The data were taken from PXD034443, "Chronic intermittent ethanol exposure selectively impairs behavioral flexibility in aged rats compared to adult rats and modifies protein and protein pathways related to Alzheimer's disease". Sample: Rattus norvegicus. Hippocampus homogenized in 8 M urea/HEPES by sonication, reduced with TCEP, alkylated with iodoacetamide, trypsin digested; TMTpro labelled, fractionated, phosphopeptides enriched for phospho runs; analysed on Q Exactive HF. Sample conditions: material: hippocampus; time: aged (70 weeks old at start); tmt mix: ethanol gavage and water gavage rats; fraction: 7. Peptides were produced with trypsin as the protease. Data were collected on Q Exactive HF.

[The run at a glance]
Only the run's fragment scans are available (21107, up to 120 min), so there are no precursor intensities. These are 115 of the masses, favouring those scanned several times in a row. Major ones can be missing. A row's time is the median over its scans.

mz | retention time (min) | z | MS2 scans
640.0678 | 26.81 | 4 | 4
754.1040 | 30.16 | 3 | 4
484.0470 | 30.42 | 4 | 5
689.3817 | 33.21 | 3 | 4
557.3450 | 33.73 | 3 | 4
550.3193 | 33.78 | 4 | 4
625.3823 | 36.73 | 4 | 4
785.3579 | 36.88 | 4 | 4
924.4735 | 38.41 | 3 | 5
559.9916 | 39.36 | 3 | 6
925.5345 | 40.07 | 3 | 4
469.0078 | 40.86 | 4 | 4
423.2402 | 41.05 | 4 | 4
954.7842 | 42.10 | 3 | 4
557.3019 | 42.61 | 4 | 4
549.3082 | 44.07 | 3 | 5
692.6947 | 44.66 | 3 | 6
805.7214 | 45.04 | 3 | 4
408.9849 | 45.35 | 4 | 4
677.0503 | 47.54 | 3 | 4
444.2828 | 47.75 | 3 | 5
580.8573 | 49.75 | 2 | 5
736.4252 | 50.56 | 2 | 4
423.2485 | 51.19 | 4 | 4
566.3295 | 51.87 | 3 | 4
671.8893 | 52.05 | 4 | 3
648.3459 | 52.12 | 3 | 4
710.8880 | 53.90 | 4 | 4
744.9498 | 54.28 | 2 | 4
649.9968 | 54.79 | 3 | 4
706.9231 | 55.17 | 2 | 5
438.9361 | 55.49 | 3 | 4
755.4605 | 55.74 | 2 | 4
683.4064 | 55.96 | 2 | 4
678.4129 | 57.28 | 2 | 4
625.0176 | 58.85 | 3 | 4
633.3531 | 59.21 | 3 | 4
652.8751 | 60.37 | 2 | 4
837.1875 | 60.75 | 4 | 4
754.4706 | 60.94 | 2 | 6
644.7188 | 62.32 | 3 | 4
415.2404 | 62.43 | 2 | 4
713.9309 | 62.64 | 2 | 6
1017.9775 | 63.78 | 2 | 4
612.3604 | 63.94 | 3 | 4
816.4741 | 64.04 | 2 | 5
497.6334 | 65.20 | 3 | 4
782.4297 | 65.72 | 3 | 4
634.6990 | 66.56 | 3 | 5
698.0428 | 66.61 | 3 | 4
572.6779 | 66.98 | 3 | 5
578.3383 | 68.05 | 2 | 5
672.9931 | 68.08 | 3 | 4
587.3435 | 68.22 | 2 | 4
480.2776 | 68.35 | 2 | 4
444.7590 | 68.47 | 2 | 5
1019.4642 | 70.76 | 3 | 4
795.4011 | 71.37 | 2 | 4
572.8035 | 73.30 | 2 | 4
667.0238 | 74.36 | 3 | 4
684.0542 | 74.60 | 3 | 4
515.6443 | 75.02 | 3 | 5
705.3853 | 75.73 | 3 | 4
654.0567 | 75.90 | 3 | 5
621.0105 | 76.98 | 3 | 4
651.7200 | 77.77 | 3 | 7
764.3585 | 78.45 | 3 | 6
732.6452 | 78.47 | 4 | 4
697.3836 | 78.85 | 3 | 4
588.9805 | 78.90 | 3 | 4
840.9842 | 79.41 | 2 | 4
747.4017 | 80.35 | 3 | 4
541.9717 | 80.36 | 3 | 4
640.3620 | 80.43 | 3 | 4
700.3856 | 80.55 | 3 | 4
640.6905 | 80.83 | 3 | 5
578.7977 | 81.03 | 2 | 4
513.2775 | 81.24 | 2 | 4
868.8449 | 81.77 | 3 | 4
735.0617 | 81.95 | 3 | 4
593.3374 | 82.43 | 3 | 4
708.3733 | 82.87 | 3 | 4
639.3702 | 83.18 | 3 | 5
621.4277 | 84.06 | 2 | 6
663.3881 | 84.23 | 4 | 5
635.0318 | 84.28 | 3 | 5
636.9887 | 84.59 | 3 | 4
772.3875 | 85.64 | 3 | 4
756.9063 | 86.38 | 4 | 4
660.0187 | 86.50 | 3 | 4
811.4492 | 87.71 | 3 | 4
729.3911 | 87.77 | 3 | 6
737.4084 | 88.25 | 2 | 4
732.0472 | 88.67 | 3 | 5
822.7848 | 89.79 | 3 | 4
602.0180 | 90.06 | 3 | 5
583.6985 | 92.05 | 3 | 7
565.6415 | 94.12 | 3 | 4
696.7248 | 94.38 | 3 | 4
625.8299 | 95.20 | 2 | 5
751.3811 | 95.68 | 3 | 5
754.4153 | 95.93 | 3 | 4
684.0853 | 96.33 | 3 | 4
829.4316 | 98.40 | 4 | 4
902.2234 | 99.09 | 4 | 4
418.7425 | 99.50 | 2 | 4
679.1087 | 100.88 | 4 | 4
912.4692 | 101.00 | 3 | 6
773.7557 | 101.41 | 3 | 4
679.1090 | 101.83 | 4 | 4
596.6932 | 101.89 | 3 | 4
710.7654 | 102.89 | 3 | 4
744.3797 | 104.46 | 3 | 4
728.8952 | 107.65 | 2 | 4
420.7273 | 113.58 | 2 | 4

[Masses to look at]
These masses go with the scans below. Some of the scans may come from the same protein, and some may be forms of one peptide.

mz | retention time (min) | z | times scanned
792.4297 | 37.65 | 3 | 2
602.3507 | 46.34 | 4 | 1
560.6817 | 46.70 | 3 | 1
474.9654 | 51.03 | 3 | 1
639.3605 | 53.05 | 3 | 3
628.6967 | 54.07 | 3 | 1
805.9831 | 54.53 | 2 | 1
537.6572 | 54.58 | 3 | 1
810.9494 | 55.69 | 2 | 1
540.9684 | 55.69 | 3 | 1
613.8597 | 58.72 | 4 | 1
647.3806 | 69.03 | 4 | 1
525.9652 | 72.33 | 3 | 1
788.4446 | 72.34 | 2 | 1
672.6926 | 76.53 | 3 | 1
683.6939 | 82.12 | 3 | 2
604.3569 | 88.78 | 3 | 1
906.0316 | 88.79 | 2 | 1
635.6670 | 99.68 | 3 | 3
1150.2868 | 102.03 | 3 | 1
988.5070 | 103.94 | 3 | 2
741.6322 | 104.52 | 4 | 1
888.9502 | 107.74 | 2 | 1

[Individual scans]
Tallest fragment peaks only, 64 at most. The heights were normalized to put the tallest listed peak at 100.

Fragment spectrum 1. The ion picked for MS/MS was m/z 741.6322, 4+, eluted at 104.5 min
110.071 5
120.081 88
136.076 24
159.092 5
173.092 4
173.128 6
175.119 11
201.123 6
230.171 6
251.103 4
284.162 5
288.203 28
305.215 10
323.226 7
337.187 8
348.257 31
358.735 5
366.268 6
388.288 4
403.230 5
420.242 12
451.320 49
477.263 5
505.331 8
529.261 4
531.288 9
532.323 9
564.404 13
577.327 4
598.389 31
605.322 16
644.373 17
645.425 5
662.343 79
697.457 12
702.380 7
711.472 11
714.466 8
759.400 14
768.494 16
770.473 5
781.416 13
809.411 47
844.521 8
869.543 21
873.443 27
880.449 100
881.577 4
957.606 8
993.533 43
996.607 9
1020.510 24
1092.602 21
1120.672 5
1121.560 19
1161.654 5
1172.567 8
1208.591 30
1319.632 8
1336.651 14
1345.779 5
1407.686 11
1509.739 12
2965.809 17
Assignments:
| m/z | ion |
|---|---|
| 175.119 | y1 +R |
| 288.203 | y2 +L |
| 403.230 | y3 +D |
| 531.288 | y4 +Q |
| 644.373 | y5 +L |
| 759.400 | y6 +D |
| 873.443 | y7 +N |
| 1020.510 | y8 +F |
| 1121.560 | y9 +T |
| 1208.591 | y10 +S |
| 1336.651 | y11 +Q |
| 1407.686 | y12 +A |
| 420.242 | b1 +[TMTpro]-N[Deamidated] |
| 477.263 | b2 +G |
| 605.322 | b3 +Q |
| 662.343 | b4 +G |
| 809.411 | b5 +F |
| 880.449 | b6 +A |
| 993.533 | b7 +L |
| 1092.602 | b8 +V |
| 1319.632 | y11-NH3 |
| 577.327 | a3 |
| 781.416 | a5 |
| 173.092 | internal TA |
| 173.128 | internal SI-CO |
| 201.123 | internal SI |
| 251.103 | internal YS |
| 120.081 | F immonium |
| 136.076 | Y immonium |
| 305.215 | tag ion |
Interpretation: [TMTpro]-N[Deamidated]GQGFALVYSITAQSTFNDLQDLR, 99%

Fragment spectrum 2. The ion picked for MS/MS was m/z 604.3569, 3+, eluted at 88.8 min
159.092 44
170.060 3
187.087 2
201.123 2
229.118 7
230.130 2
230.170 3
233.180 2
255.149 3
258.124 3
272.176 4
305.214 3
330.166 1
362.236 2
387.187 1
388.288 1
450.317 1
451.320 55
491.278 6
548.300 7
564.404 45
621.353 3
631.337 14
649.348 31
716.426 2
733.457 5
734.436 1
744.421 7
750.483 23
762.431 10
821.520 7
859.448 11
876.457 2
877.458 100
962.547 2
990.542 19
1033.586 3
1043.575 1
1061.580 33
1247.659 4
Assignments:
| m/z | ion |
|---|---|
| 451.320 | y1 +K[TMTpro] |
| 564.404 | y2 +L |
| 750.483 | y3 +W |
| 821.520 | y4 +A |
| 362.236 | b1 +[TMTpro]-G |
| 491.278 | b2 +E |
| 548.300 | b3 +G |
| 649.348 | b4 +T |
| 762.431 | b5 +L |
| 877.458 | b6 +D |
| 990.542 | b7 +L |
| 1061.580 | b8 +A |
| 1247.659 | b9 +W |
| 733.457 | y3-NH3 |
| 631.337 | b4-H2O |
| 744.421 | b5-H2O |
| 859.448 | b6-H2O |
| 1043.575 | b8-H2O |
| 621.353 | a4 |
| 734.436 | a5 |
| 962.547 | a7 |
| 1033.586 | a8 |
| 201.123 | internal LD-CO |
| 229.118 | internal LD |
| 230.130 | internal AW-CO |
| 258.124 | internal AW |
| 330.166 | internal TLD |
| 387.187 | internal GTLD |
| 159.092 | W immonium |
| 305.214 | tag ion |
Interpretation: [TMTpro]-GEGTLDLAWLK[TMTpro], 99%

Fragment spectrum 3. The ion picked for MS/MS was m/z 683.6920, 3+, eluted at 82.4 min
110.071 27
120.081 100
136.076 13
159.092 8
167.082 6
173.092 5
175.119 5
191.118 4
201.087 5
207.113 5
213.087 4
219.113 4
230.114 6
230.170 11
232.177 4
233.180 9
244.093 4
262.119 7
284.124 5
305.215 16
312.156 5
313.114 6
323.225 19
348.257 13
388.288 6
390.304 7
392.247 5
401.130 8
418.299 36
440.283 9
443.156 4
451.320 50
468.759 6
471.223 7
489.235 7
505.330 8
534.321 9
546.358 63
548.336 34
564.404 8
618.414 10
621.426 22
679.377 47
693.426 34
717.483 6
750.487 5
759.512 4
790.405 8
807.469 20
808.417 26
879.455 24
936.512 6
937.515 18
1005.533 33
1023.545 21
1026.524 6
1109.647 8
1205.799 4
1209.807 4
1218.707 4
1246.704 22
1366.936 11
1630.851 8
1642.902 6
Assignments:
| m/z | ion |
|---|---|
| 451.320 | y1 +K[TMTpro] |
| 548.336 | y2 +N[Ammonia-loss] |
| 679.377 | y3 +M |
| 808.417 | y4 +E |
| 879.455 | y5 +A |
| 1026.524 | y6 +F |
| 418.299 | b1 +[TMTpro]-I |
| 546.358 | b2 +Q |
| 693.426 | b3 +F |
| 807.469 | b4 +N |
| 936.512 | b5 +E |
| 1023.545 | b6 +S |
| 790.405 | y4-H2O |
| 1005.533 | b6-H2O |
| 390.304 | a1 |
| 173.092 | internal AE-CO |
| 191.118 | internal FA-CO |
| 201.087 | internal AE |
| 219.113 | internal FA |
| 244.093 | internal NE |
| 262.119 | internal FN |
| 120.081 | F immonium |
| 305.215 | tag ion |
Interpretation: [TMTpro]-IQFNESFAEMN[Ammonia-loss]K[TMTpro], 75% or something unlisted, 25%

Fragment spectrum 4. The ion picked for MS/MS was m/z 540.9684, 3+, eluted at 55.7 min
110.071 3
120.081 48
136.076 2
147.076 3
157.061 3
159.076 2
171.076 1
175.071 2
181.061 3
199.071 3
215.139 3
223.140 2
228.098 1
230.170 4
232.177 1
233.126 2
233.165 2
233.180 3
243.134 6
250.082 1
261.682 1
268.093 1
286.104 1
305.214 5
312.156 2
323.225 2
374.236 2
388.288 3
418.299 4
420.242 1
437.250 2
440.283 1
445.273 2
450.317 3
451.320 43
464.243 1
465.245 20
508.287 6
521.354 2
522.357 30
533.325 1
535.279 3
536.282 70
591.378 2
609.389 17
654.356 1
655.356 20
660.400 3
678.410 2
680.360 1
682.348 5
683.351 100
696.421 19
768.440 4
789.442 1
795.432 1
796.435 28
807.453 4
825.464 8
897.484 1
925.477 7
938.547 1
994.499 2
Assignments:
| m/z | ion |
|---|---|
| 451.320 | y1 +K[TMTpro] |
| 522.357 | y2 +A |
| 261.682 | y2^2 |
| 609.389 | y3 +S |
| 696.421 | y4 +S |
| 825.464 | y5 +E |
| 938.547 | y6 +L |
| 465.245 | b1 +[TMTpro]-C[Carbamidomethyl] |
| 536.282 | b2 +A |
| 683.351 | b3 +F |
| 796.435 | b4 +L |
| 925.477 | b5 +E |
| 591.378 | y3-H2O |
| 678.410 | y4-H2O |
| 807.453 | y5-H2O |
| 994.499 | b6-H2O |
| 437.250 | a1 |
| 508.287 | a2 |
| 655.356 | a3 |
| 768.440 | a4 |
| 897.484 | a5 |
| 147.076 | internal SS-CO |
| 157.061 | internal SS-H2O |
| 159.076 | internal SA |
| 175.071 | internal SS |
| 215.139 | internal LE-CO |
| 243.134 | internal LE |
| 120.081 | F immonium |
| 305.214 | tag ion |
Interpretation: [TMTpro]-C[Carbamidomethyl]AFLESSAK[TMTpro], 99%

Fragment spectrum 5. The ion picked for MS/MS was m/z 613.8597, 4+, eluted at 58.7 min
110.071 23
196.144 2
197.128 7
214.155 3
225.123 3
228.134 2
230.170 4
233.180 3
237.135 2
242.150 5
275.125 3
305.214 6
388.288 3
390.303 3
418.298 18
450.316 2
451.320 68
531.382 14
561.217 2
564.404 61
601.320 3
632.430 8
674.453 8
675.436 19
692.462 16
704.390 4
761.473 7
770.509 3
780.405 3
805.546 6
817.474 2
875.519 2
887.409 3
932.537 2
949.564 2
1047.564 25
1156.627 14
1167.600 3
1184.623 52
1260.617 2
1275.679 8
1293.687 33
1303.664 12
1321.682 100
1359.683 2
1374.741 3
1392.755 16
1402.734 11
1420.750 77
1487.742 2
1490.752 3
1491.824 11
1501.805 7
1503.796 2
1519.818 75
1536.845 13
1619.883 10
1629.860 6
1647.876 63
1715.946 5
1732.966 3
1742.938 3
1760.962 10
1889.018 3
Assignments:
| m/z | ion |
|---|---|
| 451.320 | y1 +K[TMTpro] |
| 564.404 | y2 +L |
| 692.462 | y3 +Q |
| 805.546 | y4 +L |
| 418.298 | b1 +[TMTpro]-I |
| 531.382 | b2 +I |
| 632.430 | b3 +T |
| 761.473 | b4 +E |
| 875.519 | b5 +N |
| 932.537 | b6 +G |
| 1047.564 | b7 +D |
| 1184.623 | b8 +H |
| 1321.682 | b9 +H |
| 1420.750 | b10 +V |
| 1519.818 | b11 +V |
| 1647.876 | b12 +Q |
| 1760.962 | b13 +L |
| 1889.018 | b14 +Q |
| 674.453 | y3-H2O |
| 675.436 | y3-NH3 |
| 1167.600 | b8-NH3 |
| 1303.664 | b9-H2O |
| 1402.734 | b10-H2O |
| 1501.805 | b11-H2O |
| 1629.860 | b12-H2O |
| 1742.938 | b13-H2O |
| 390.303 | a1 |
| 1156.627 | a8 |
| 1293.687 | a9 |
| 1392.755 | a10 |
| 1491.824 | a11 |
| 1619.883 | a12 |
| 1732.966 | a13 |
| 214.155 | internal QL-CO |
| 228.134 | internal VQ |
| 237.135 | internal HV |
| 242.150 | internal QL |
| 275.125 | internal HH |
| 110.071 | H immonium |
| 305.214 | tag ion |
Interpretation: [TMTpro]-IITENGDHHVVQLQLK[TMTpro], 99%

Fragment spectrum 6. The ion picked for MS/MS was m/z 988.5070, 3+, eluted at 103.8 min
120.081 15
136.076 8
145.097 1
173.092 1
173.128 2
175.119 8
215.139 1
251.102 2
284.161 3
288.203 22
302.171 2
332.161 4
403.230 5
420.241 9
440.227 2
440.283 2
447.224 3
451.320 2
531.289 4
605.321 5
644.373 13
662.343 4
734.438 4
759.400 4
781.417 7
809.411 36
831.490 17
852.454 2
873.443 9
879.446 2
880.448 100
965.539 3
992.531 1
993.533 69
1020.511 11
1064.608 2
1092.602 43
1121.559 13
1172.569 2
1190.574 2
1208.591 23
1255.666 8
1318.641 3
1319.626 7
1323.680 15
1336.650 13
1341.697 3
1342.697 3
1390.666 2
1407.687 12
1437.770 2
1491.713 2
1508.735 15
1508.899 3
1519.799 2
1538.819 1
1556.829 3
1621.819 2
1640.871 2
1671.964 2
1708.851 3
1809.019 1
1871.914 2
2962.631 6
Same neutral mass as scan 1, in a different charge state. Shared peaks include scan 1's y5, y6, y7, y8, y9, y10, y11 and y12.
Assignments:
| m/z | ion |
|---|---|
| 175.119 | y1 +R |
| 288.203 | y2 +L |
| 403.230 | y3 +D |
| 531.289 | y4 +Q |
| 644.373 | y5 +L |
| 759.400 | y6 +D |
| 873.443 | y7 +N |
| 1020.511 | y8 +F |
| 1121.559 | y9 +T |
| 1208.591 | y10 +S |
| 1336.650 | y11 +Q |
| 1407.687 | y12 +A |
| 1508.735 | y13 +T |
| 1621.819 | y14 +I |
| 1708.851 | y15 +S |
| 1871.914 | y16 +Y |
| 420.241 | b1 +[TMTpro]-N[Deamidated] |
| 605.321 | b3 +GQ |
| 662.343 | b4 +G |
| 809.411 | b5 +F |
| 880.448 | b6 +A |
| 993.533 | b7 +L |
| 1092.602 | b8 +V |
| 1255.666 | b9 +Y |
| 1342.697 | b10 +S |
| 1556.829 | b12 +IT |
| 1190.574 | y10-H2O |
| 1318.641 | y11-H2O |
| 1319.626 | y11-NH3 |
| 1390.666 | y12-NH3 |
| 1491.713 | y13-NH3 |
| 1437.770 | b11-H2O |
| 1538.819 | b12-H2O |
| 781.417 | a5 |
| 852.454 | a6 |
| 965.539 | a7 |
| 1064.608 | a8 |
| 145.097 | internal TA-CO |
| 173.092 | internal TA |
| 215.139 | internal IT |
| 251.102 | internal YS |
| 284.161 | internal SIT-H2O |
| 302.171 | internal SIT |
| 120.081 | F immonium |
| 136.076 | Y immonium |
Interpretation: [TMTpro]-N[Deamidated]GQGFALVYSITAQSTFNDLQDLR, 99%

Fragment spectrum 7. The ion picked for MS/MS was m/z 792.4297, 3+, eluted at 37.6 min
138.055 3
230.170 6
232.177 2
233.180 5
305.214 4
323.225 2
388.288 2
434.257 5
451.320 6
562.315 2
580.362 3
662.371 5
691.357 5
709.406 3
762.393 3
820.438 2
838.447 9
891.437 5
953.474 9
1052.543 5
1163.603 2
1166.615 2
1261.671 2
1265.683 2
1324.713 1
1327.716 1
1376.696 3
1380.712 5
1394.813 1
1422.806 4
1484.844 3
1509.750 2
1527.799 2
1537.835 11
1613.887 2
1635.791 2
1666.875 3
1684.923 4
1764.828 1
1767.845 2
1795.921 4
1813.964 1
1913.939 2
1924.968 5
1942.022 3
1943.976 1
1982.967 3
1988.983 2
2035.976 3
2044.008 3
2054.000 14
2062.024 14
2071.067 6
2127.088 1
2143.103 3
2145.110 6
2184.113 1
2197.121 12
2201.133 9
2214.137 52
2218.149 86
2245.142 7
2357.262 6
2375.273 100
Assignments:
| m/z | ion |
|---|---|
| 451.320 | y1 +K[TMTpro] |
| 580.362 | y2 +E |
| 709.406 | y3 +E |
| 838.447 | y4 +E |
| 953.474 | y5 +D |
| 1052.543 | y6 +V |
| 1484.844 | y7 +K[TMTpro] |
| 1613.887 | y8 +E |
| 1684.923 | y9 +A |
| 1813.964 | y10 +E |
| 1942.022 | y11 +Q |
| 434.257 | b1 +[TMTpro]-E |
| 562.315 | b2 +Q |
| 691.357 | b3 +E |
| 762.393 | b4 +A |
| 891.437 | b5 +E |
| 662.371 | b6^2 +K[TMTpro] |
| 1422.806 | b7 +V |
| 1537.835 | b8 +D |
| 1666.875 | b9 +E |
| 1795.921 | b10 +E |
| 1924.968 | b11 +E |
| 820.438 | y4-H2O |
| 1394.813 | a7 |
| 2375.273 | precursor |
| 305.214 | tag ion |
Interpretation: [TMTpro]-EQEAEK[TMTpro]VDEEEK[TMTpro], 99%

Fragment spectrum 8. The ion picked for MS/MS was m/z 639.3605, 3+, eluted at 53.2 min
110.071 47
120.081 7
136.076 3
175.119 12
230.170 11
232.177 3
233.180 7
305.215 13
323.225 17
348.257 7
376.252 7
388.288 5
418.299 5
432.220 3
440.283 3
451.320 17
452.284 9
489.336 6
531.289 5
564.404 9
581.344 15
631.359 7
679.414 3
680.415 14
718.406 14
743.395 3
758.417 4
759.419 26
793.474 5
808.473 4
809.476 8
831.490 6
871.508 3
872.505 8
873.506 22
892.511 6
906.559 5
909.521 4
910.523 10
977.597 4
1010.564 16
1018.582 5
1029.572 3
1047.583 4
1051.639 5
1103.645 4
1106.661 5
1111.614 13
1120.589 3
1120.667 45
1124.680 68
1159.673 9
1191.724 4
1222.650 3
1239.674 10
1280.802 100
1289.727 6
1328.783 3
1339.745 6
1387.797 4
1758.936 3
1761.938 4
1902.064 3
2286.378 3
Assignments:
| m/z | ion |
|---|---|
| 175.119 | y1 +R |
| 432.220 | y3 +QE |
| 531.289 | y4 +V |
| 758.417 | y6 +QV |
| 871.508 | y7 +L |
| 452.284 | b1 +[TMTpro]-F |
| 679.414 | b3 +QV |
| 110.071 | H immonium |
| 120.081 | F immonium |
| 305.215 | tag ion |
Interpretation: [TMTpro]-FQVQTHLQVVQER, 90%

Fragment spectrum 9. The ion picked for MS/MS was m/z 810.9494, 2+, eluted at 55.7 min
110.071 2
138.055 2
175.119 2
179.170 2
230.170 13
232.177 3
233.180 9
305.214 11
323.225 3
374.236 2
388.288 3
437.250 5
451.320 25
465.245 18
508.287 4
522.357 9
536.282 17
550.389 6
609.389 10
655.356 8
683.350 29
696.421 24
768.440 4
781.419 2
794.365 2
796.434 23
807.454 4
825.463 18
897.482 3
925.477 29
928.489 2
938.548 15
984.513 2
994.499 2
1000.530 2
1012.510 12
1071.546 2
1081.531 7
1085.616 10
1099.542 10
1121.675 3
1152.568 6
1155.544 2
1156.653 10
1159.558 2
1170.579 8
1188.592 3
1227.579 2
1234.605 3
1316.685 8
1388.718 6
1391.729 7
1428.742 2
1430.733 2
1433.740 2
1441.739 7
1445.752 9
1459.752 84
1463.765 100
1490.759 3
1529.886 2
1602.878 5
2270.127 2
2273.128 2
Same neutral mass as scan 4, at another charge and at about the same time. Shared peaks include scan 4's b4, b5, y1, y2, y3, y4, y5 and y6.
Assignments:
| m/z | ion |
|---|---|
| 451.320 | y1 +K[TMTpro] |
| 522.357 | y2 +A |
| 609.389 | y3 +S |
| 696.421 | y4 +S |
| 825.463 | y5 +E |
| 938.548 | y6 +L |
| 1085.616 | y7 +F |
| 1156.653 | y8 +A |
| 465.245 | b1 +[TMTpro]-C[Carbamidomethyl] |
| 536.282 | b2 +A |
| 683.350 | b3 +F |
| 796.434 | b4 +L |
| 925.477 | b5 +E |
| 1012.510 | b6 +S |
| 1099.542 | b7 +S |
| 1170.579 | b8 +A |
| 807.454 | y5-H2O |
| 994.499 | b6-H2O |
| 1081.531 | b7-H2O |
| 1152.568 | b8-H2O |
| 437.250 | a1 |
| 508.287 | a2 |
| 655.356 | a3 |
| 768.440 | a4 |
| 897.482 | a5 |
| 984.513 | a6 |
| 1071.546 | a7 |
| 305.214 | tag ion |
Interpretation: [TMTpro]-C[Carbamidomethyl]AFLESSAK[TMTpro], 99%

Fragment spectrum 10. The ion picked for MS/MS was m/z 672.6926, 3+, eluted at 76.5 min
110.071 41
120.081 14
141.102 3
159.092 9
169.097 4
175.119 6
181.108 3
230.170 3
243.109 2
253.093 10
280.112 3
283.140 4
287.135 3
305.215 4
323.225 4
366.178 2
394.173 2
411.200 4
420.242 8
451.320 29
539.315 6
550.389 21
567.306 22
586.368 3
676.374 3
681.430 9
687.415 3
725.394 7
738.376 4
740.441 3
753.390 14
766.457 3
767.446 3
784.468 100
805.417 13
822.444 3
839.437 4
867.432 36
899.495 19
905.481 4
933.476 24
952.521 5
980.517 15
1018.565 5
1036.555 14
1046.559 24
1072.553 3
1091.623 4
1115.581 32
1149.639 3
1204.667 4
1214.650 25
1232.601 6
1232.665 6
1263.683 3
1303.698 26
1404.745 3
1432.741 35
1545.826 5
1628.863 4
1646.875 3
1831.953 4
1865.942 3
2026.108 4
Assignments:
| m/z | ion |
|---|---|
| 175.119 | y1 +R |
| 586.368 | y5 |
| 687.415 | y6 +T |
| 784.468 | y7 +P |
| 899.495 | y8 +D |
| 1036.555 | y9 +H |
| 1149.639 | y10 +L |
| 1263.683 | y11 +N |
| 420.242 | b1 +[TMTpro]-D |
| 567.306 | b2 +F |
| 753.390 | b3 +W |
| 867.432 | b4 +N |
| 980.517 | b5 +L |
| 1232.601 | b7 +HD |
| 766.457 | y7-H2O |
| 767.446 | y7-NH3 |
| 1432.741 | y12-NH3 |
| 539.315 | a2 |
| 839.437 | a4 |
| 952.521 | a5 |
| 253.093 | internal HD |
| 366.178 | internal LHD |
| 110.071 | H immonium |
| 120.081 | F immonium |
| 159.092 | W immonium |
| 305.215 | tag ion |
Interpretation: [TMTpro]-DFWNLHDPTALNIR, 99%

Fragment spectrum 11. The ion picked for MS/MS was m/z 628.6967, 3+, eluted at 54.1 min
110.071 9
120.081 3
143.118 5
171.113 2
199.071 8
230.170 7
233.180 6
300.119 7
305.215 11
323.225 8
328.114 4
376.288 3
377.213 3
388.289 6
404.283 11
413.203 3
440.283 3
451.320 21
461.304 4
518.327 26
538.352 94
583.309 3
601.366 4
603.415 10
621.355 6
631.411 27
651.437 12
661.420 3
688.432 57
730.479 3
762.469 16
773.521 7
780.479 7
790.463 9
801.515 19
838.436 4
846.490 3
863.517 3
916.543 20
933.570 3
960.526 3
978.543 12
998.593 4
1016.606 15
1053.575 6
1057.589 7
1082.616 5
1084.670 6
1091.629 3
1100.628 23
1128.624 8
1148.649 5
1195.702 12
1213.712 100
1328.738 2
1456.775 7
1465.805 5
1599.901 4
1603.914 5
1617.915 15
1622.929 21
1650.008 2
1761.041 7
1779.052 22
Assignments: none made
Interpretation: no confident match

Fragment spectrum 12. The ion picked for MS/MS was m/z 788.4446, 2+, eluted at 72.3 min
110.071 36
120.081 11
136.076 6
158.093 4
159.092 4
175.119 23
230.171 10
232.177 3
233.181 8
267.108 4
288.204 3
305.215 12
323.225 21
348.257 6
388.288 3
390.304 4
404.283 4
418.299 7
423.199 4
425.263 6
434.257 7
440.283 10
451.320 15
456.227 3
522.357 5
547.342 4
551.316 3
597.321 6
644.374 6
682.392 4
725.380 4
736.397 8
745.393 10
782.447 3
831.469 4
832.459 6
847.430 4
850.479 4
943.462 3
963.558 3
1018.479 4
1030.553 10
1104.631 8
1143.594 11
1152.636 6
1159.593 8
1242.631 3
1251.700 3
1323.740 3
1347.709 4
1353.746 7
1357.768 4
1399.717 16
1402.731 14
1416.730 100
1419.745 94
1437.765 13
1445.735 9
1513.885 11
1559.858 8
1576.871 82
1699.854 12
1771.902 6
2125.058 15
Assignments:
| m/z | ion |
|---|---|
| 175.119 | y1 +R |
| 288.204 | y2 +L |
| 425.263 | y3 +H |
| 418.299 | b1 +[TMTpro]-L |
| 547.342 | b2 +E |
| 158.093 | y1-NH3 |
| 390.304 | a1 |
| 110.071 | H immonium |
| 120.081 | F immonium |
| 305.215 | tag ion |
Interpretation: [TMTpro]-LESFIQEHLR, 90%

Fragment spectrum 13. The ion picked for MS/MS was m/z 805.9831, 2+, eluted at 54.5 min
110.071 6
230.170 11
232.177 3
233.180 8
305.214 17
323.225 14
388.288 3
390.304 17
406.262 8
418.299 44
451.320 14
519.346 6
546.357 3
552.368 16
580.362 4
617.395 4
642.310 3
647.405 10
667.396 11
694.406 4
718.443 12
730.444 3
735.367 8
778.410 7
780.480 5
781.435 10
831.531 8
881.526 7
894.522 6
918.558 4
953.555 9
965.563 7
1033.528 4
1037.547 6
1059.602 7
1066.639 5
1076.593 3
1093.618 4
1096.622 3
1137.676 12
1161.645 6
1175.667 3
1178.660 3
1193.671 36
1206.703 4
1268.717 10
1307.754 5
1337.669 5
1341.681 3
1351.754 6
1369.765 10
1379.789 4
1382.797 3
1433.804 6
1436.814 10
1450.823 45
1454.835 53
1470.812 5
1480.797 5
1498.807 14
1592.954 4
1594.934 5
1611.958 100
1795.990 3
Assignments:
| m/z | ion |
|---|---|
| 451.320 | y1 +K[TMTpro] |
| 552.368 | y2 +T |
| 667.396 | y3 +D |
| 780.480 | y4 +I |
| 881.526 | y5 +T |
| 1096.622 | y7 +SQ |
| 1193.671 | y8 +P |
| 418.299 | b1 +[TMTpro]-L |
| 730.444 | b4 +PSQ |
| 1059.602 | b7 +TID |
| 1175.667 | y8-H2O |
| 390.304 | a1 |
| 642.310 | internal PSQTID |
| 305.214 | tag ion |
Interpretation: [TMTpro]-LPSQTIDTK[TMTpro], 99%

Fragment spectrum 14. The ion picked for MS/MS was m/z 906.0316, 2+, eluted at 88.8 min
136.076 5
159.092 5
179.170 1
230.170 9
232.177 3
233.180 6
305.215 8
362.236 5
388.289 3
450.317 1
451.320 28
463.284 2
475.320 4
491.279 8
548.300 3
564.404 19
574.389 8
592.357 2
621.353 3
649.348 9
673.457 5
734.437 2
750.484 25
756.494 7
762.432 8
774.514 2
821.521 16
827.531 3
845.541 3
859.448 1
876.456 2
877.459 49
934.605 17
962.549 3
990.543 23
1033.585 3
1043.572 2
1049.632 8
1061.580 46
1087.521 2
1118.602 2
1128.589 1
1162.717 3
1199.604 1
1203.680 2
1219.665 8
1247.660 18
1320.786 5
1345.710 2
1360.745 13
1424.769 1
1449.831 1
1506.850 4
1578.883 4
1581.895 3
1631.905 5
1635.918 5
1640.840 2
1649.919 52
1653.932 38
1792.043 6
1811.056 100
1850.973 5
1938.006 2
The same neutral mass as scan 2, in a different charge state and at about the same time. Recurring here: that scan's b6, b7, b8, b9, y1, y2, y3 and y4.
Assignments:
| m/z | ion |
|---|---|
| 451.320 | y1 +K[TMTpro] |
| 564.404 | y2 +L |
| 750.484 | y3 +W |
| 821.521 | y4 +A |
| 934.605 | y5 +L |
| 1049.632 | y6 +D |
| 1162.717 | y7 +L |
| 1320.786 | y9 +GT |
| 1449.831 | y10 +E |
| 362.236 | b1 +[TMTpro]-G |
| 491.279 | b2 +E |
| 548.300 | b3 +G |
| 649.348 | b4 +T |
| 762.432 | b5 +L |
| 877.459 | b6 +D |
| 990.543 | b7 +L |
| 1061.580 | b8 +A |
| 1247.660 | b9 +W |
| 1360.745 | b10 +L |
| 859.448 | b6-H2O |
| 1043.572 | b8-H2O |
| 463.284 | a2 |
| 621.353 | a4 |
| 734.437 | a5 |
| 962.549 | a7 |
| 1033.585 | a8 |
| 1219.665 | a9 |
| 1811.056 | precursor |
| 159.092 | W immonium |
| 305.215 | tag ion |
Interpretation: [TMTpro]-GEGTLDLAWLK[TMTpro], 99%

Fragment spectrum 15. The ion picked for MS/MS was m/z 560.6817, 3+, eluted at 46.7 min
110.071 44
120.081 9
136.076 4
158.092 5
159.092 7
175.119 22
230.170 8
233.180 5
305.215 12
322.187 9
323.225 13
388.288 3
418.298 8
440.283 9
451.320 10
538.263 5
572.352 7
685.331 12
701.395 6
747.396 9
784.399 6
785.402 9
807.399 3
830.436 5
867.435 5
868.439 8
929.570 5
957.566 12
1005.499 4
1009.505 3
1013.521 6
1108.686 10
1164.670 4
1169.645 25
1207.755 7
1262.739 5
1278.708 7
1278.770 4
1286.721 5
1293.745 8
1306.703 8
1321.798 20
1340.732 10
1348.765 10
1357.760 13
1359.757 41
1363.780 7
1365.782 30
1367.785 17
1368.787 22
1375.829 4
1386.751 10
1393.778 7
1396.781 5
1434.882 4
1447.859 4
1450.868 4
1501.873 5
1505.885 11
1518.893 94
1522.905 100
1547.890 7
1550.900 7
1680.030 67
Assignments:
| m/z | ion |
|---|---|
| 175.119 | y1 +R |
| 572.352 | y5 |
| 701.395 | y6 +E |
| 830.436 | y7 +E |
| 1262.739 | y8 +K[TMTpro] |
| 418.298 | b1 +[TMTpro]-L |
| 1108.686 | b4 +K[TMTpro]EE |
| 1207.755 | b5 +V |
| 1321.798 | b6 +N |
| 1434.882 | b7 +I |
| 158.092 | y1-NH3 |
| 1680.030 | precursor |
| 305.215 | tag ion |
Interpretation: [TMTpro]-LK[TMTpro]EEVNIAR, 90%

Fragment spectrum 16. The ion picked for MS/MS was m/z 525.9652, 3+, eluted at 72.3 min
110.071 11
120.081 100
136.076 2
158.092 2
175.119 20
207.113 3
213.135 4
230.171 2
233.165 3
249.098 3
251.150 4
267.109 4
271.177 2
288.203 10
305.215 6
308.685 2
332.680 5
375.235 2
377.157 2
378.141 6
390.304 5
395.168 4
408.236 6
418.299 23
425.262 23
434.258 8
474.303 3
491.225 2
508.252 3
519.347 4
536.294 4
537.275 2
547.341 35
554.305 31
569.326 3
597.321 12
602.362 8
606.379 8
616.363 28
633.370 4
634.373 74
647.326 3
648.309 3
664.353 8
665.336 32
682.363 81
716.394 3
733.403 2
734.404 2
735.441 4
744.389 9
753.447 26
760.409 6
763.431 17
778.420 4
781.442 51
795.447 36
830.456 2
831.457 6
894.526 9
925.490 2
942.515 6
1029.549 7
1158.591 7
The same neutral mass as scan 12, in a different charge state and at about the same time. Shared peaks include that scan's b1, b2, y1, y2 and y3.
Assignments:
| m/z | ion |
|---|---|
| 175.119 | y1 +R |
| 288.203 | y2 +L |
| 425.262 | y3 +H |
| 213.135 | y3^2 |
| 554.305 | y4 +E |
| 682.363 | y5 +Q |
| 795.447 | y6 +I |
| 942.515 | y7 +F |
| 1029.549 | y8 +S |
| 1158.591 | y9 +E |
| 418.299 | b1 +[TMTpro]-L |
| 547.341 | b2 +E |
| 634.373 | b3 +S |
| 781.442 | b4 +F |
| 894.526 | b5 +I |
| 158.092 | y1-NH3 |
| 271.177 | y2-NH3 |
| 408.236 | y3-NH3 |
| 536.294 | y4-H2O |
| 537.275 | y4-NH3 |
| 664.353 | y5-H2O |
| 665.336 | y5-NH3 |
| 332.680 | y5-H2O^2 |
| 778.420 | y6-NH3 |
| 925.490 | y7-NH3 |
| 616.363 | b3-H2O |
| 763.431 | b4-H2O |
| 390.304 | a1 |
| 519.347 | a2 |
| 606.379 | a3 |
| 753.447 | a4 |
| 249.098 | internal EH-H2O |
| 251.150 | internal HL |
| 267.109 | internal EH |
| 377.157 | internal QEH-H2O |
| 395.168 | internal QEH |
| 508.252 | internal IQEH |
| 110.071 | H immonium |
| 120.081 | F immonium |
| 305.215 | tag ion |
Interpretation: [TMTpro]-LESFIQEHLR, 99%

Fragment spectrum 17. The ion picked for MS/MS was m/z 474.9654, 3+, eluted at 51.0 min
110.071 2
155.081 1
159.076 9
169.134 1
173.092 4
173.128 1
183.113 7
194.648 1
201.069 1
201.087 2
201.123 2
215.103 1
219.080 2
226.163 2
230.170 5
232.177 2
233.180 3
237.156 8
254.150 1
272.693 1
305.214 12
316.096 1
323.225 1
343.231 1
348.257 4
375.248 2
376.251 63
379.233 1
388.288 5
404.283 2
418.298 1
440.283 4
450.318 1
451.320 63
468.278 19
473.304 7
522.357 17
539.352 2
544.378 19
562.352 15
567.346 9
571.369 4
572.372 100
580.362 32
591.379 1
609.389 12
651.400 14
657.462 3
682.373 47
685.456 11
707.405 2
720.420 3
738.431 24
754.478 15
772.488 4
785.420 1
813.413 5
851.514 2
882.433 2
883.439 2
Assignments:
| m/z | ion |
|---|---|
| 451.320 | y1 +K[TMTpro] |
| 226.163 | y1^2 |
| 609.389 | y3 +TG |
| 738.431 | y4 +E |
| 851.514 | y5 +L |
| 572.372 | b3 +[TMTpro]-GPI |
| 685.456 | b4 +L |
| 591.379 | y3-H2O |
| 720.420 | y4-H2O |
| 544.378 | a3 |
| 657.462 | a4 |
| 159.076 | internal TG |
| 305.214 | tag ion |
Interpretation: [TMTpro]-GPILETGK[TMTpro], 95%

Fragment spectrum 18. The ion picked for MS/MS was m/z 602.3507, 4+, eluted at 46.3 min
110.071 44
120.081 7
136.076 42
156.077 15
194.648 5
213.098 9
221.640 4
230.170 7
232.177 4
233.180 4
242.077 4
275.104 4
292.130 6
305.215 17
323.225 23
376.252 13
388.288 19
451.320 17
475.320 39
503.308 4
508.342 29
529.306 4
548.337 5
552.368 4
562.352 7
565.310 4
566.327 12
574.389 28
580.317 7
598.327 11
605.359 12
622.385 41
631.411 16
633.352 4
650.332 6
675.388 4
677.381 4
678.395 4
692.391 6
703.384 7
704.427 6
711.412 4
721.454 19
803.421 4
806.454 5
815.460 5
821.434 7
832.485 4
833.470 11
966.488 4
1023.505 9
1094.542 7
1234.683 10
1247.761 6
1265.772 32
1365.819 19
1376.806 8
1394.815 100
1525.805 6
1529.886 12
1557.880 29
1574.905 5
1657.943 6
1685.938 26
Assignments:
| m/z | ion |
|---|---|
| 451.320 | y1 +K[TMTpro] |
| 508.342 | y2 +G |
| 622.385 | y3 +N |
| 721.454 | y4 +V |
| 376.252 | b1 +[TMTpro]-A |
| 475.320 | b2 +V |
| 574.389 | b3 +V |
| 631.411 | b4 +G |
| 833.470 | b6 +SD |
| 1265.772 | b7 +K[TMTpro] |
| 1394.815 | b8 +E |
| 1557.880 | b9 +Y |
| 1685.938 | b10 +Q |
| 605.359 | y3-NH3 |
| 704.427 | y4-NH3 |
| 832.485 | y5-NH3 |
| 815.460 | b6-H2O |
| 1247.761 | b7-H2O |
| 1376.806 | b8-H2O |
| 1529.886 | a9 |
| 1657.943 | a10 |
| 292.130 | internal YQ |
| 548.337 | internal DK[TMTpro] |
| 562.352 | internal K[TMTpro]E |
| 677.381 | internal DK[TMTpro]E |
| 692.391 | internal GSDK[TMTpro] |
| 136.076 | Y immonium |
| 305.215 | tag ion |
Interpretation: [TMTpro]-AVVGSDK[TMTpro]EYQVNGK[TMTpro], 99%

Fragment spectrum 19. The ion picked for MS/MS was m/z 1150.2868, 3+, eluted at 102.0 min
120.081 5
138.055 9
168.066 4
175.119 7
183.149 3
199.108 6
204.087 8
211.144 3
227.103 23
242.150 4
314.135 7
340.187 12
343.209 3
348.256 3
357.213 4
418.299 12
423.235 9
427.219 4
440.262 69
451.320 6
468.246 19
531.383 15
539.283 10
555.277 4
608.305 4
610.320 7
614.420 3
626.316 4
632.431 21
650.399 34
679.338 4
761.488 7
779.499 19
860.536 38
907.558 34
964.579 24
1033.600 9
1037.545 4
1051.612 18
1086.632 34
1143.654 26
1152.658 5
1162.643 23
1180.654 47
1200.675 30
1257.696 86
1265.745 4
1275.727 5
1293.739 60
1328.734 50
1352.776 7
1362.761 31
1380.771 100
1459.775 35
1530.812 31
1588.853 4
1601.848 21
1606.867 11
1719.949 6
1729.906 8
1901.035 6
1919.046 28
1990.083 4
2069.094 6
Assignments:
| m/z | ion |
|---|---|
| 175.119 | y1 +R |
| 343.209 | y3 +PA |
| 440.262 | y4 +P |
| 650.399 | y6 +PL |
| 860.536 | y8 +PL |
| 1086.632 | y10 +PE |
| 1143.654 | y11 +G |
| 1200.675 | y12 +G |
| 1257.696 | y13 +G |
| 1328.734 | y14 +A |
| 1459.775 | y15 +M |
| 1530.812 | y16 +A |
| 1601.848 | y17 +A |
| 1729.906 | y18 +Q |
| 2069.094 | y21 +PEL |
| 418.299 | b1 +[TMTpro]-L |
| 531.383 | b2 +L |
| 632.431 | b3 +T |
| 779.499 | b4 +F |
| 907.558 | b5 +Q |
| 964.579 | b6 +G |
| 1051.612 | b7 +S |
| 1180.654 | b8 +E |
| 1293.739 | b9 +L |
| 1380.771 | b10 +S |
| 1606.867 | b12 +PE |
| 1719.949 | b13 +L |
| 1919.046 | b15 +QA |
| 1990.083 | b16 +A |
| 423.235 | y4-NH3 |
| 614.420 | b3-H2O |
| 761.488 | b4-H2O |
| 1033.600 | b7-H2O |
| 1162.643 | b8-H2O |
| 1275.727 | b9-H2O |
| 1362.761 | b10-H2O |
| 1588.853 | b12-H2O |
| 1901.035 | b15-H2O |
| 1152.658 | a8 |
| 1265.745 | a9 |
| 1352.776 | a10 |
| 183.149 | internal PL-CO |
| 199.108 | internal PE-CO |
| 211.144 | internal PL |
| 227.103 | internal PE |
| 242.150 | internal LQ |
| 314.135 | internal SPE |
| 340.187 | internal PEL |
| 427.219 | internal ELSP |
| 468.246 | internal PELQ |
| 539.283 | internal PELQA |
| 610.320 | internal PELQAA |
| 120.081 | F immonium |
Interpretation: [TMTpro]-LLTFQGSELSPELQAAMAGGGPEPLPLPPAR, 99%

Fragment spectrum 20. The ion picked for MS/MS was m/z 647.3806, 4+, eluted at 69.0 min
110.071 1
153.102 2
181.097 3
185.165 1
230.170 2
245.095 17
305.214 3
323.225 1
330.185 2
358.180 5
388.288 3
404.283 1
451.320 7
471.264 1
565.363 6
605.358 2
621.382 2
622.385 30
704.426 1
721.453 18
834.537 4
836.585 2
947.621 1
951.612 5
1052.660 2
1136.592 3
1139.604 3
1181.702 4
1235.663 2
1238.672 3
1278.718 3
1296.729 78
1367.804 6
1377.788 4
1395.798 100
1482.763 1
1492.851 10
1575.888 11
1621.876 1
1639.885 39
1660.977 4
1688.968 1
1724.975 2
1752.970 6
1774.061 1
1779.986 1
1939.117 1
Assignments:
| m/z | ion |
|---|---|
| 451.320 | y1 +K[TMTpro] |
| 565.363 | y2 +N |
| 622.385 | y3 +G |
| 721.453 | y4 +V |
| 834.537 | y5 +L |
| 947.621 | y6 +I |
| 404.283 | b1 +[TMTpro]-V |
| 836.585 | b2 +K[TMTpro] |
| 951.612 | b3 +D |
| 1052.660 | b4 +T |
| 1181.702 | b5 +E |
| 1296.729 | b6 +D |
| 1395.798 | b7 +V |
| 1492.851 | b8 +P |
| 1639.885 | b9 +M[Oxidation] |
| 1752.970 | b10 +I |
| 605.358 | y3-NH3 |
| 704.426 | y4-NH3 |
| 1278.718 | b6-H2O |
| 1377.788 | b7-H2O |
| 1575.888 | b9-CH4SO |
| 1621.876 | b9-H2O |
| 1688.968 | b10-CH4SO |
| 1367.804 | a7 |
| 1724.975 | a10 |
| 245.095 | internal PM[Oxidation] |
| 358.180 | internal PM[Oxidation]I |
| 471.264 | internal PM[Oxidation]IL |
| 305.214 | tag ion |
Interpretation: [TMTpro]-VK[TMTpro]DTEDVPM[Oxidation]ILVGNK[TMTpro], 99%

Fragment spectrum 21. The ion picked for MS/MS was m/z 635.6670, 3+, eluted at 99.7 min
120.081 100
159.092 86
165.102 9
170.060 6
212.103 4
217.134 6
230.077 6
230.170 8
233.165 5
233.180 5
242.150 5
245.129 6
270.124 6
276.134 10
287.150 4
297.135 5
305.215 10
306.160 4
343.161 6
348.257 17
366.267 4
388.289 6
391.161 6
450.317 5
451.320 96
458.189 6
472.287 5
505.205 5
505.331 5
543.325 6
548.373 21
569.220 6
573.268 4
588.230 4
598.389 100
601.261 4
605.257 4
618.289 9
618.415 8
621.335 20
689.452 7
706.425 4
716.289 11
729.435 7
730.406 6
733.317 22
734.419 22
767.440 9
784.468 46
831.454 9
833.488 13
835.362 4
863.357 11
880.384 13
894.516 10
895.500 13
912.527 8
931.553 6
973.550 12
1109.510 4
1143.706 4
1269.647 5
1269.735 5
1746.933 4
Assignments:
| m/z | ion |
|---|---|
| 451.320 | y1 +K[TMTpro] |
| 598.389 | y2 +F |
| 784.468 | y3 +W |
| 912.527 | y4 +Q |
| 276.134 | b2 +FQ |
| 391.161 | b3 +D |
| 505.205 | b4 +N |
| 618.289 | b5 +L |
| 733.317 | b6 +D |
| 880.384 | b7 +F |
| 767.440 | y3-NH3 |
| 894.516 | y4-H2O |
| 895.500 | y4-NH3 |
| 601.261 | b5-NH3 |
| 716.289 | b6-NH3 |
| 863.357 | b7-NH3 |
| 230.077 | internal DN |
| 242.150 | internal IQ |
| 343.161 | internal DNL |
| 458.189 | internal DNLD |
| 120.081 | F immonium |
| 159.092 | W immonium |
| 305.215 | tag ion |
Interpretation: FQDNLDFIQWFK[TMTpro], 99%

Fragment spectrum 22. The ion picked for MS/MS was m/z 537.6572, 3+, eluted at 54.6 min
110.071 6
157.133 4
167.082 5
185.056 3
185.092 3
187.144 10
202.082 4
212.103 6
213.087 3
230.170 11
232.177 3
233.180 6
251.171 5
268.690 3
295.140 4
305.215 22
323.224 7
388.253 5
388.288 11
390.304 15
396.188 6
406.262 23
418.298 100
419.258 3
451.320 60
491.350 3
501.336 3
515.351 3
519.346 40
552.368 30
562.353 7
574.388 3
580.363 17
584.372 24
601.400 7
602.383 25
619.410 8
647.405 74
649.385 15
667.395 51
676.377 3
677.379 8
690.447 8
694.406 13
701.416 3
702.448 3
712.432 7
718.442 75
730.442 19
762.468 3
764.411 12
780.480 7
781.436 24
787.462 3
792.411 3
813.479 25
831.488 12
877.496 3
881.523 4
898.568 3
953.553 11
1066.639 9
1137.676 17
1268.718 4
The same neutral mass as scan 13, at another charge and at about the same time. Shared peaks include that scan's b1, b4, y1, y2, y3, y4 and y5.
Assignments:
| m/z | ion |
|---|---|
| 451.320 | y1 +K[TMTpro] |
| 552.368 | y2 +T |
| 667.395 | y3 +D |
| 780.480 | y4 +I |
| 881.523 | y5 +T |
| 418.298 | b1 +[TMTpro]-L |
| 515.351 | b2 +P |
| 602.383 | b3 +S |
| 730.442 | b4 +Q |
| 831.488 | b5 +T |
| 649.385 | y3-H2O |
| 762.468 | y4-H2O |
| 584.372 | b3-H2O |
| 712.432 | b4-H2O |
| 813.479 | b5-H2O |
| 390.304 | a1 |
| 574.388 | a3 |
| 702.448 | a4 |
| 167.082 | internal PS-H2O |
| 185.092 | internal PS |
| 305.215 | tag ion |
Interpretation: [TMTpro]-LPSQTIDTK[TMTpro], 99%

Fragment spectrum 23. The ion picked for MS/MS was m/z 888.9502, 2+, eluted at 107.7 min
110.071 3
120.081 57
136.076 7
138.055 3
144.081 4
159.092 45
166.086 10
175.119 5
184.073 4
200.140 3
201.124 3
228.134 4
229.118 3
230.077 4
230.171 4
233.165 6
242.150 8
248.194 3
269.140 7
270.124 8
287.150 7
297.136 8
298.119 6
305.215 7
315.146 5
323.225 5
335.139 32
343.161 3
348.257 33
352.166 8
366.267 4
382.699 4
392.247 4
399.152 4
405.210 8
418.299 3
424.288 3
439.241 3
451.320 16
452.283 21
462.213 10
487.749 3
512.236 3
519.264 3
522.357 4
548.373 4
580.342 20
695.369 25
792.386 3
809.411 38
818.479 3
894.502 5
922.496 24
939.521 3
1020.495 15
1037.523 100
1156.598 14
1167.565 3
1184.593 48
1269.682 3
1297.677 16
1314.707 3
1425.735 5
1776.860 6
Assignments:
| m/z | ion |
|---|---|
| 166.086 | y1 +F |
| 352.166 | y2 +W |
| 452.283 | b1 +[TMTpro]-F |
| 580.342 | b2 +Q |
| 695.369 | b3 +D |
| 809.411 | b4 +N |
| 922.496 | b5 +L |
| 1037.523 | b6 +D |
| 1184.593 | b7 +F |
| 1297.677 | b8 +I |
| 1425.735 | b9 +Q |
| 462.213 | y3-H2O |
| 792.386 | b4-NH3 |
| 1020.495 | b6-NH3 |
| 1167.565 | b7-NH3 |
| 424.288 | a1 |
| 894.502 | a5 |
| 1156.598 | a7 |
| 1269.682 | a8 |
| 200.140 | internal NL-CO |
| 201.124 | internal LD-CO |
| 228.134 | internal NL |
| 229.118 | internal LD |
| 230.077 | internal DN |
| 242.150 | internal IQ |
| 287.150 | internal QW-CO |
| 315.146 | internal QW |
| 343.161 | internal DNL |
| 120.081 | F immonium |
| 159.092 | W immonium |
| 305.215 | tag ion |
Interpretation: [TMTpro]-FQDNLDFIQWF, 99%

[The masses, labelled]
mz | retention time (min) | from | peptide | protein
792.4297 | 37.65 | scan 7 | [TMTpro]-EQEAEK[TMTpro]VDEEEK[TMTpro] | Akap12
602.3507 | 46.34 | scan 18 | [TMTpro]-AVVGSDK[TMTpro]EYQVNGK[TMTpro] | Septin3
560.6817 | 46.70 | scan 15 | [TMTpro]-LK[TMTpro]EEVNIAR | Septin3
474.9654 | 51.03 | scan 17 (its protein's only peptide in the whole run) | [TMTpro]-GPILETGK[TMTpro] | Nlrp10 (rests on one peptide)
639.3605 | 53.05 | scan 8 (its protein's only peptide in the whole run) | [TMTpro]-FQVQTHLQVVQER | Aplp1 (rests on one peptide)
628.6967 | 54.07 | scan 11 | unassigned | -
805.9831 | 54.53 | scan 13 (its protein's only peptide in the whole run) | [TMTpro]-LPSQTIDTK[TMTpro] | Ank3 (rests on one peptide)
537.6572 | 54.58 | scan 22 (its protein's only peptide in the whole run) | [TMTpro]-LPSQTIDTK[TMTpro] | Ank3 (rests on one peptide)
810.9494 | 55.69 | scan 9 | [TMTpro]-C[Carbamidomethyl]AFLESSAK[TMTpro] | Rap1a (or a close relative)
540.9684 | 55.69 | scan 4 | [TMTpro]-C[Carbamidomethyl]AFLESSAK[TMTpro] | Rap1a (or a close relative)
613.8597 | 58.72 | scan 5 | [TMTpro]-IITENGDHHVVQLQLK[TMTpro] | Plxna4
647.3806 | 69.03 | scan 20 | [TMTpro]-VK[TMTpro]DTEDVPM[Oxidation]ILVGNK[TMTpro] | Rap1a
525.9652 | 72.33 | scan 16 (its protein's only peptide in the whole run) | [TMTpro]-LESFIQEHLR | Cd151 (rests on one peptide)
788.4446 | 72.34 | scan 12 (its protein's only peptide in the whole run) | [TMTpro]-LESFIQEHLR | Cd151 (rests on one peptide)
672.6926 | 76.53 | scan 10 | [TMTpro]-DFWNLHDPTALNIR | Caskin2
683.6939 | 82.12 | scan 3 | [TMTpro]-IQFNESFAEMN[Ammonia-loss]K[TMTpro] (uncertain) | Cox4i1, if the peptide is right
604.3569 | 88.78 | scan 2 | [TMTpro]-GEGTLDLAWLK[TMTpro] | Plxna4
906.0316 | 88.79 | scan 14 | [TMTpro]-GEGTLDLAWLK[TMTpro] | Plxna4
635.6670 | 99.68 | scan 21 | FQDNLDFIQWFK[TMTpro] | Mapre2
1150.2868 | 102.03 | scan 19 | [TMTpro]-LLTFQGSELSPELQAAMAGGGPEPLPLPPAR | Caskin2
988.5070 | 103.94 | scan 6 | [TMTpro]-N[Deamidated]GQGFALVYSITAQSTFNDLQDLR | Rap1a (or a close relative)
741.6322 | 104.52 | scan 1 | [TMTpro]-N[Deamidated]GQGFALVYSITAQSTFNDLQDLR | Rap1a (or a close relative)
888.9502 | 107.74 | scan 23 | [TMTpro]-FQDNLDFIQWF | Mapre2

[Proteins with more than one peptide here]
- Scans 1, 4, 6, 9 and 20: 3 peptides of Ras-related protein Rap-1A (Rap1a, P62836). These scans cover residues 74-97, 103-117 and 141-149 of its 184 residues. 2 of the peptides could also come from a close relative.
- Scans 2, 5 and 14: 2 peptides of Plexin-A4 (Plxna4, D3ZES7). These scans cover residues 376-386 and 622-637 of its 1893 residues.
- Scans 10 and 19: 2 peptides of Caskin-2 (Caskin2, A6HKQ8). These scans cover residues 291-304 and 663-693 of its 1200 residues.
- Scans 15 and 18: 2 peptides of Neuronal-specific septin-3 (Septin3, Q9WU34). These scans cover residues 154-162 and 262-275 of its 358 residues.
- Scans 21 and 23: 2 peptides of Microtubule-associated protein RP/EB family member 2 (Mapre2, Q3B8Q0). These scans cover residues 143-154 of its 326 residues.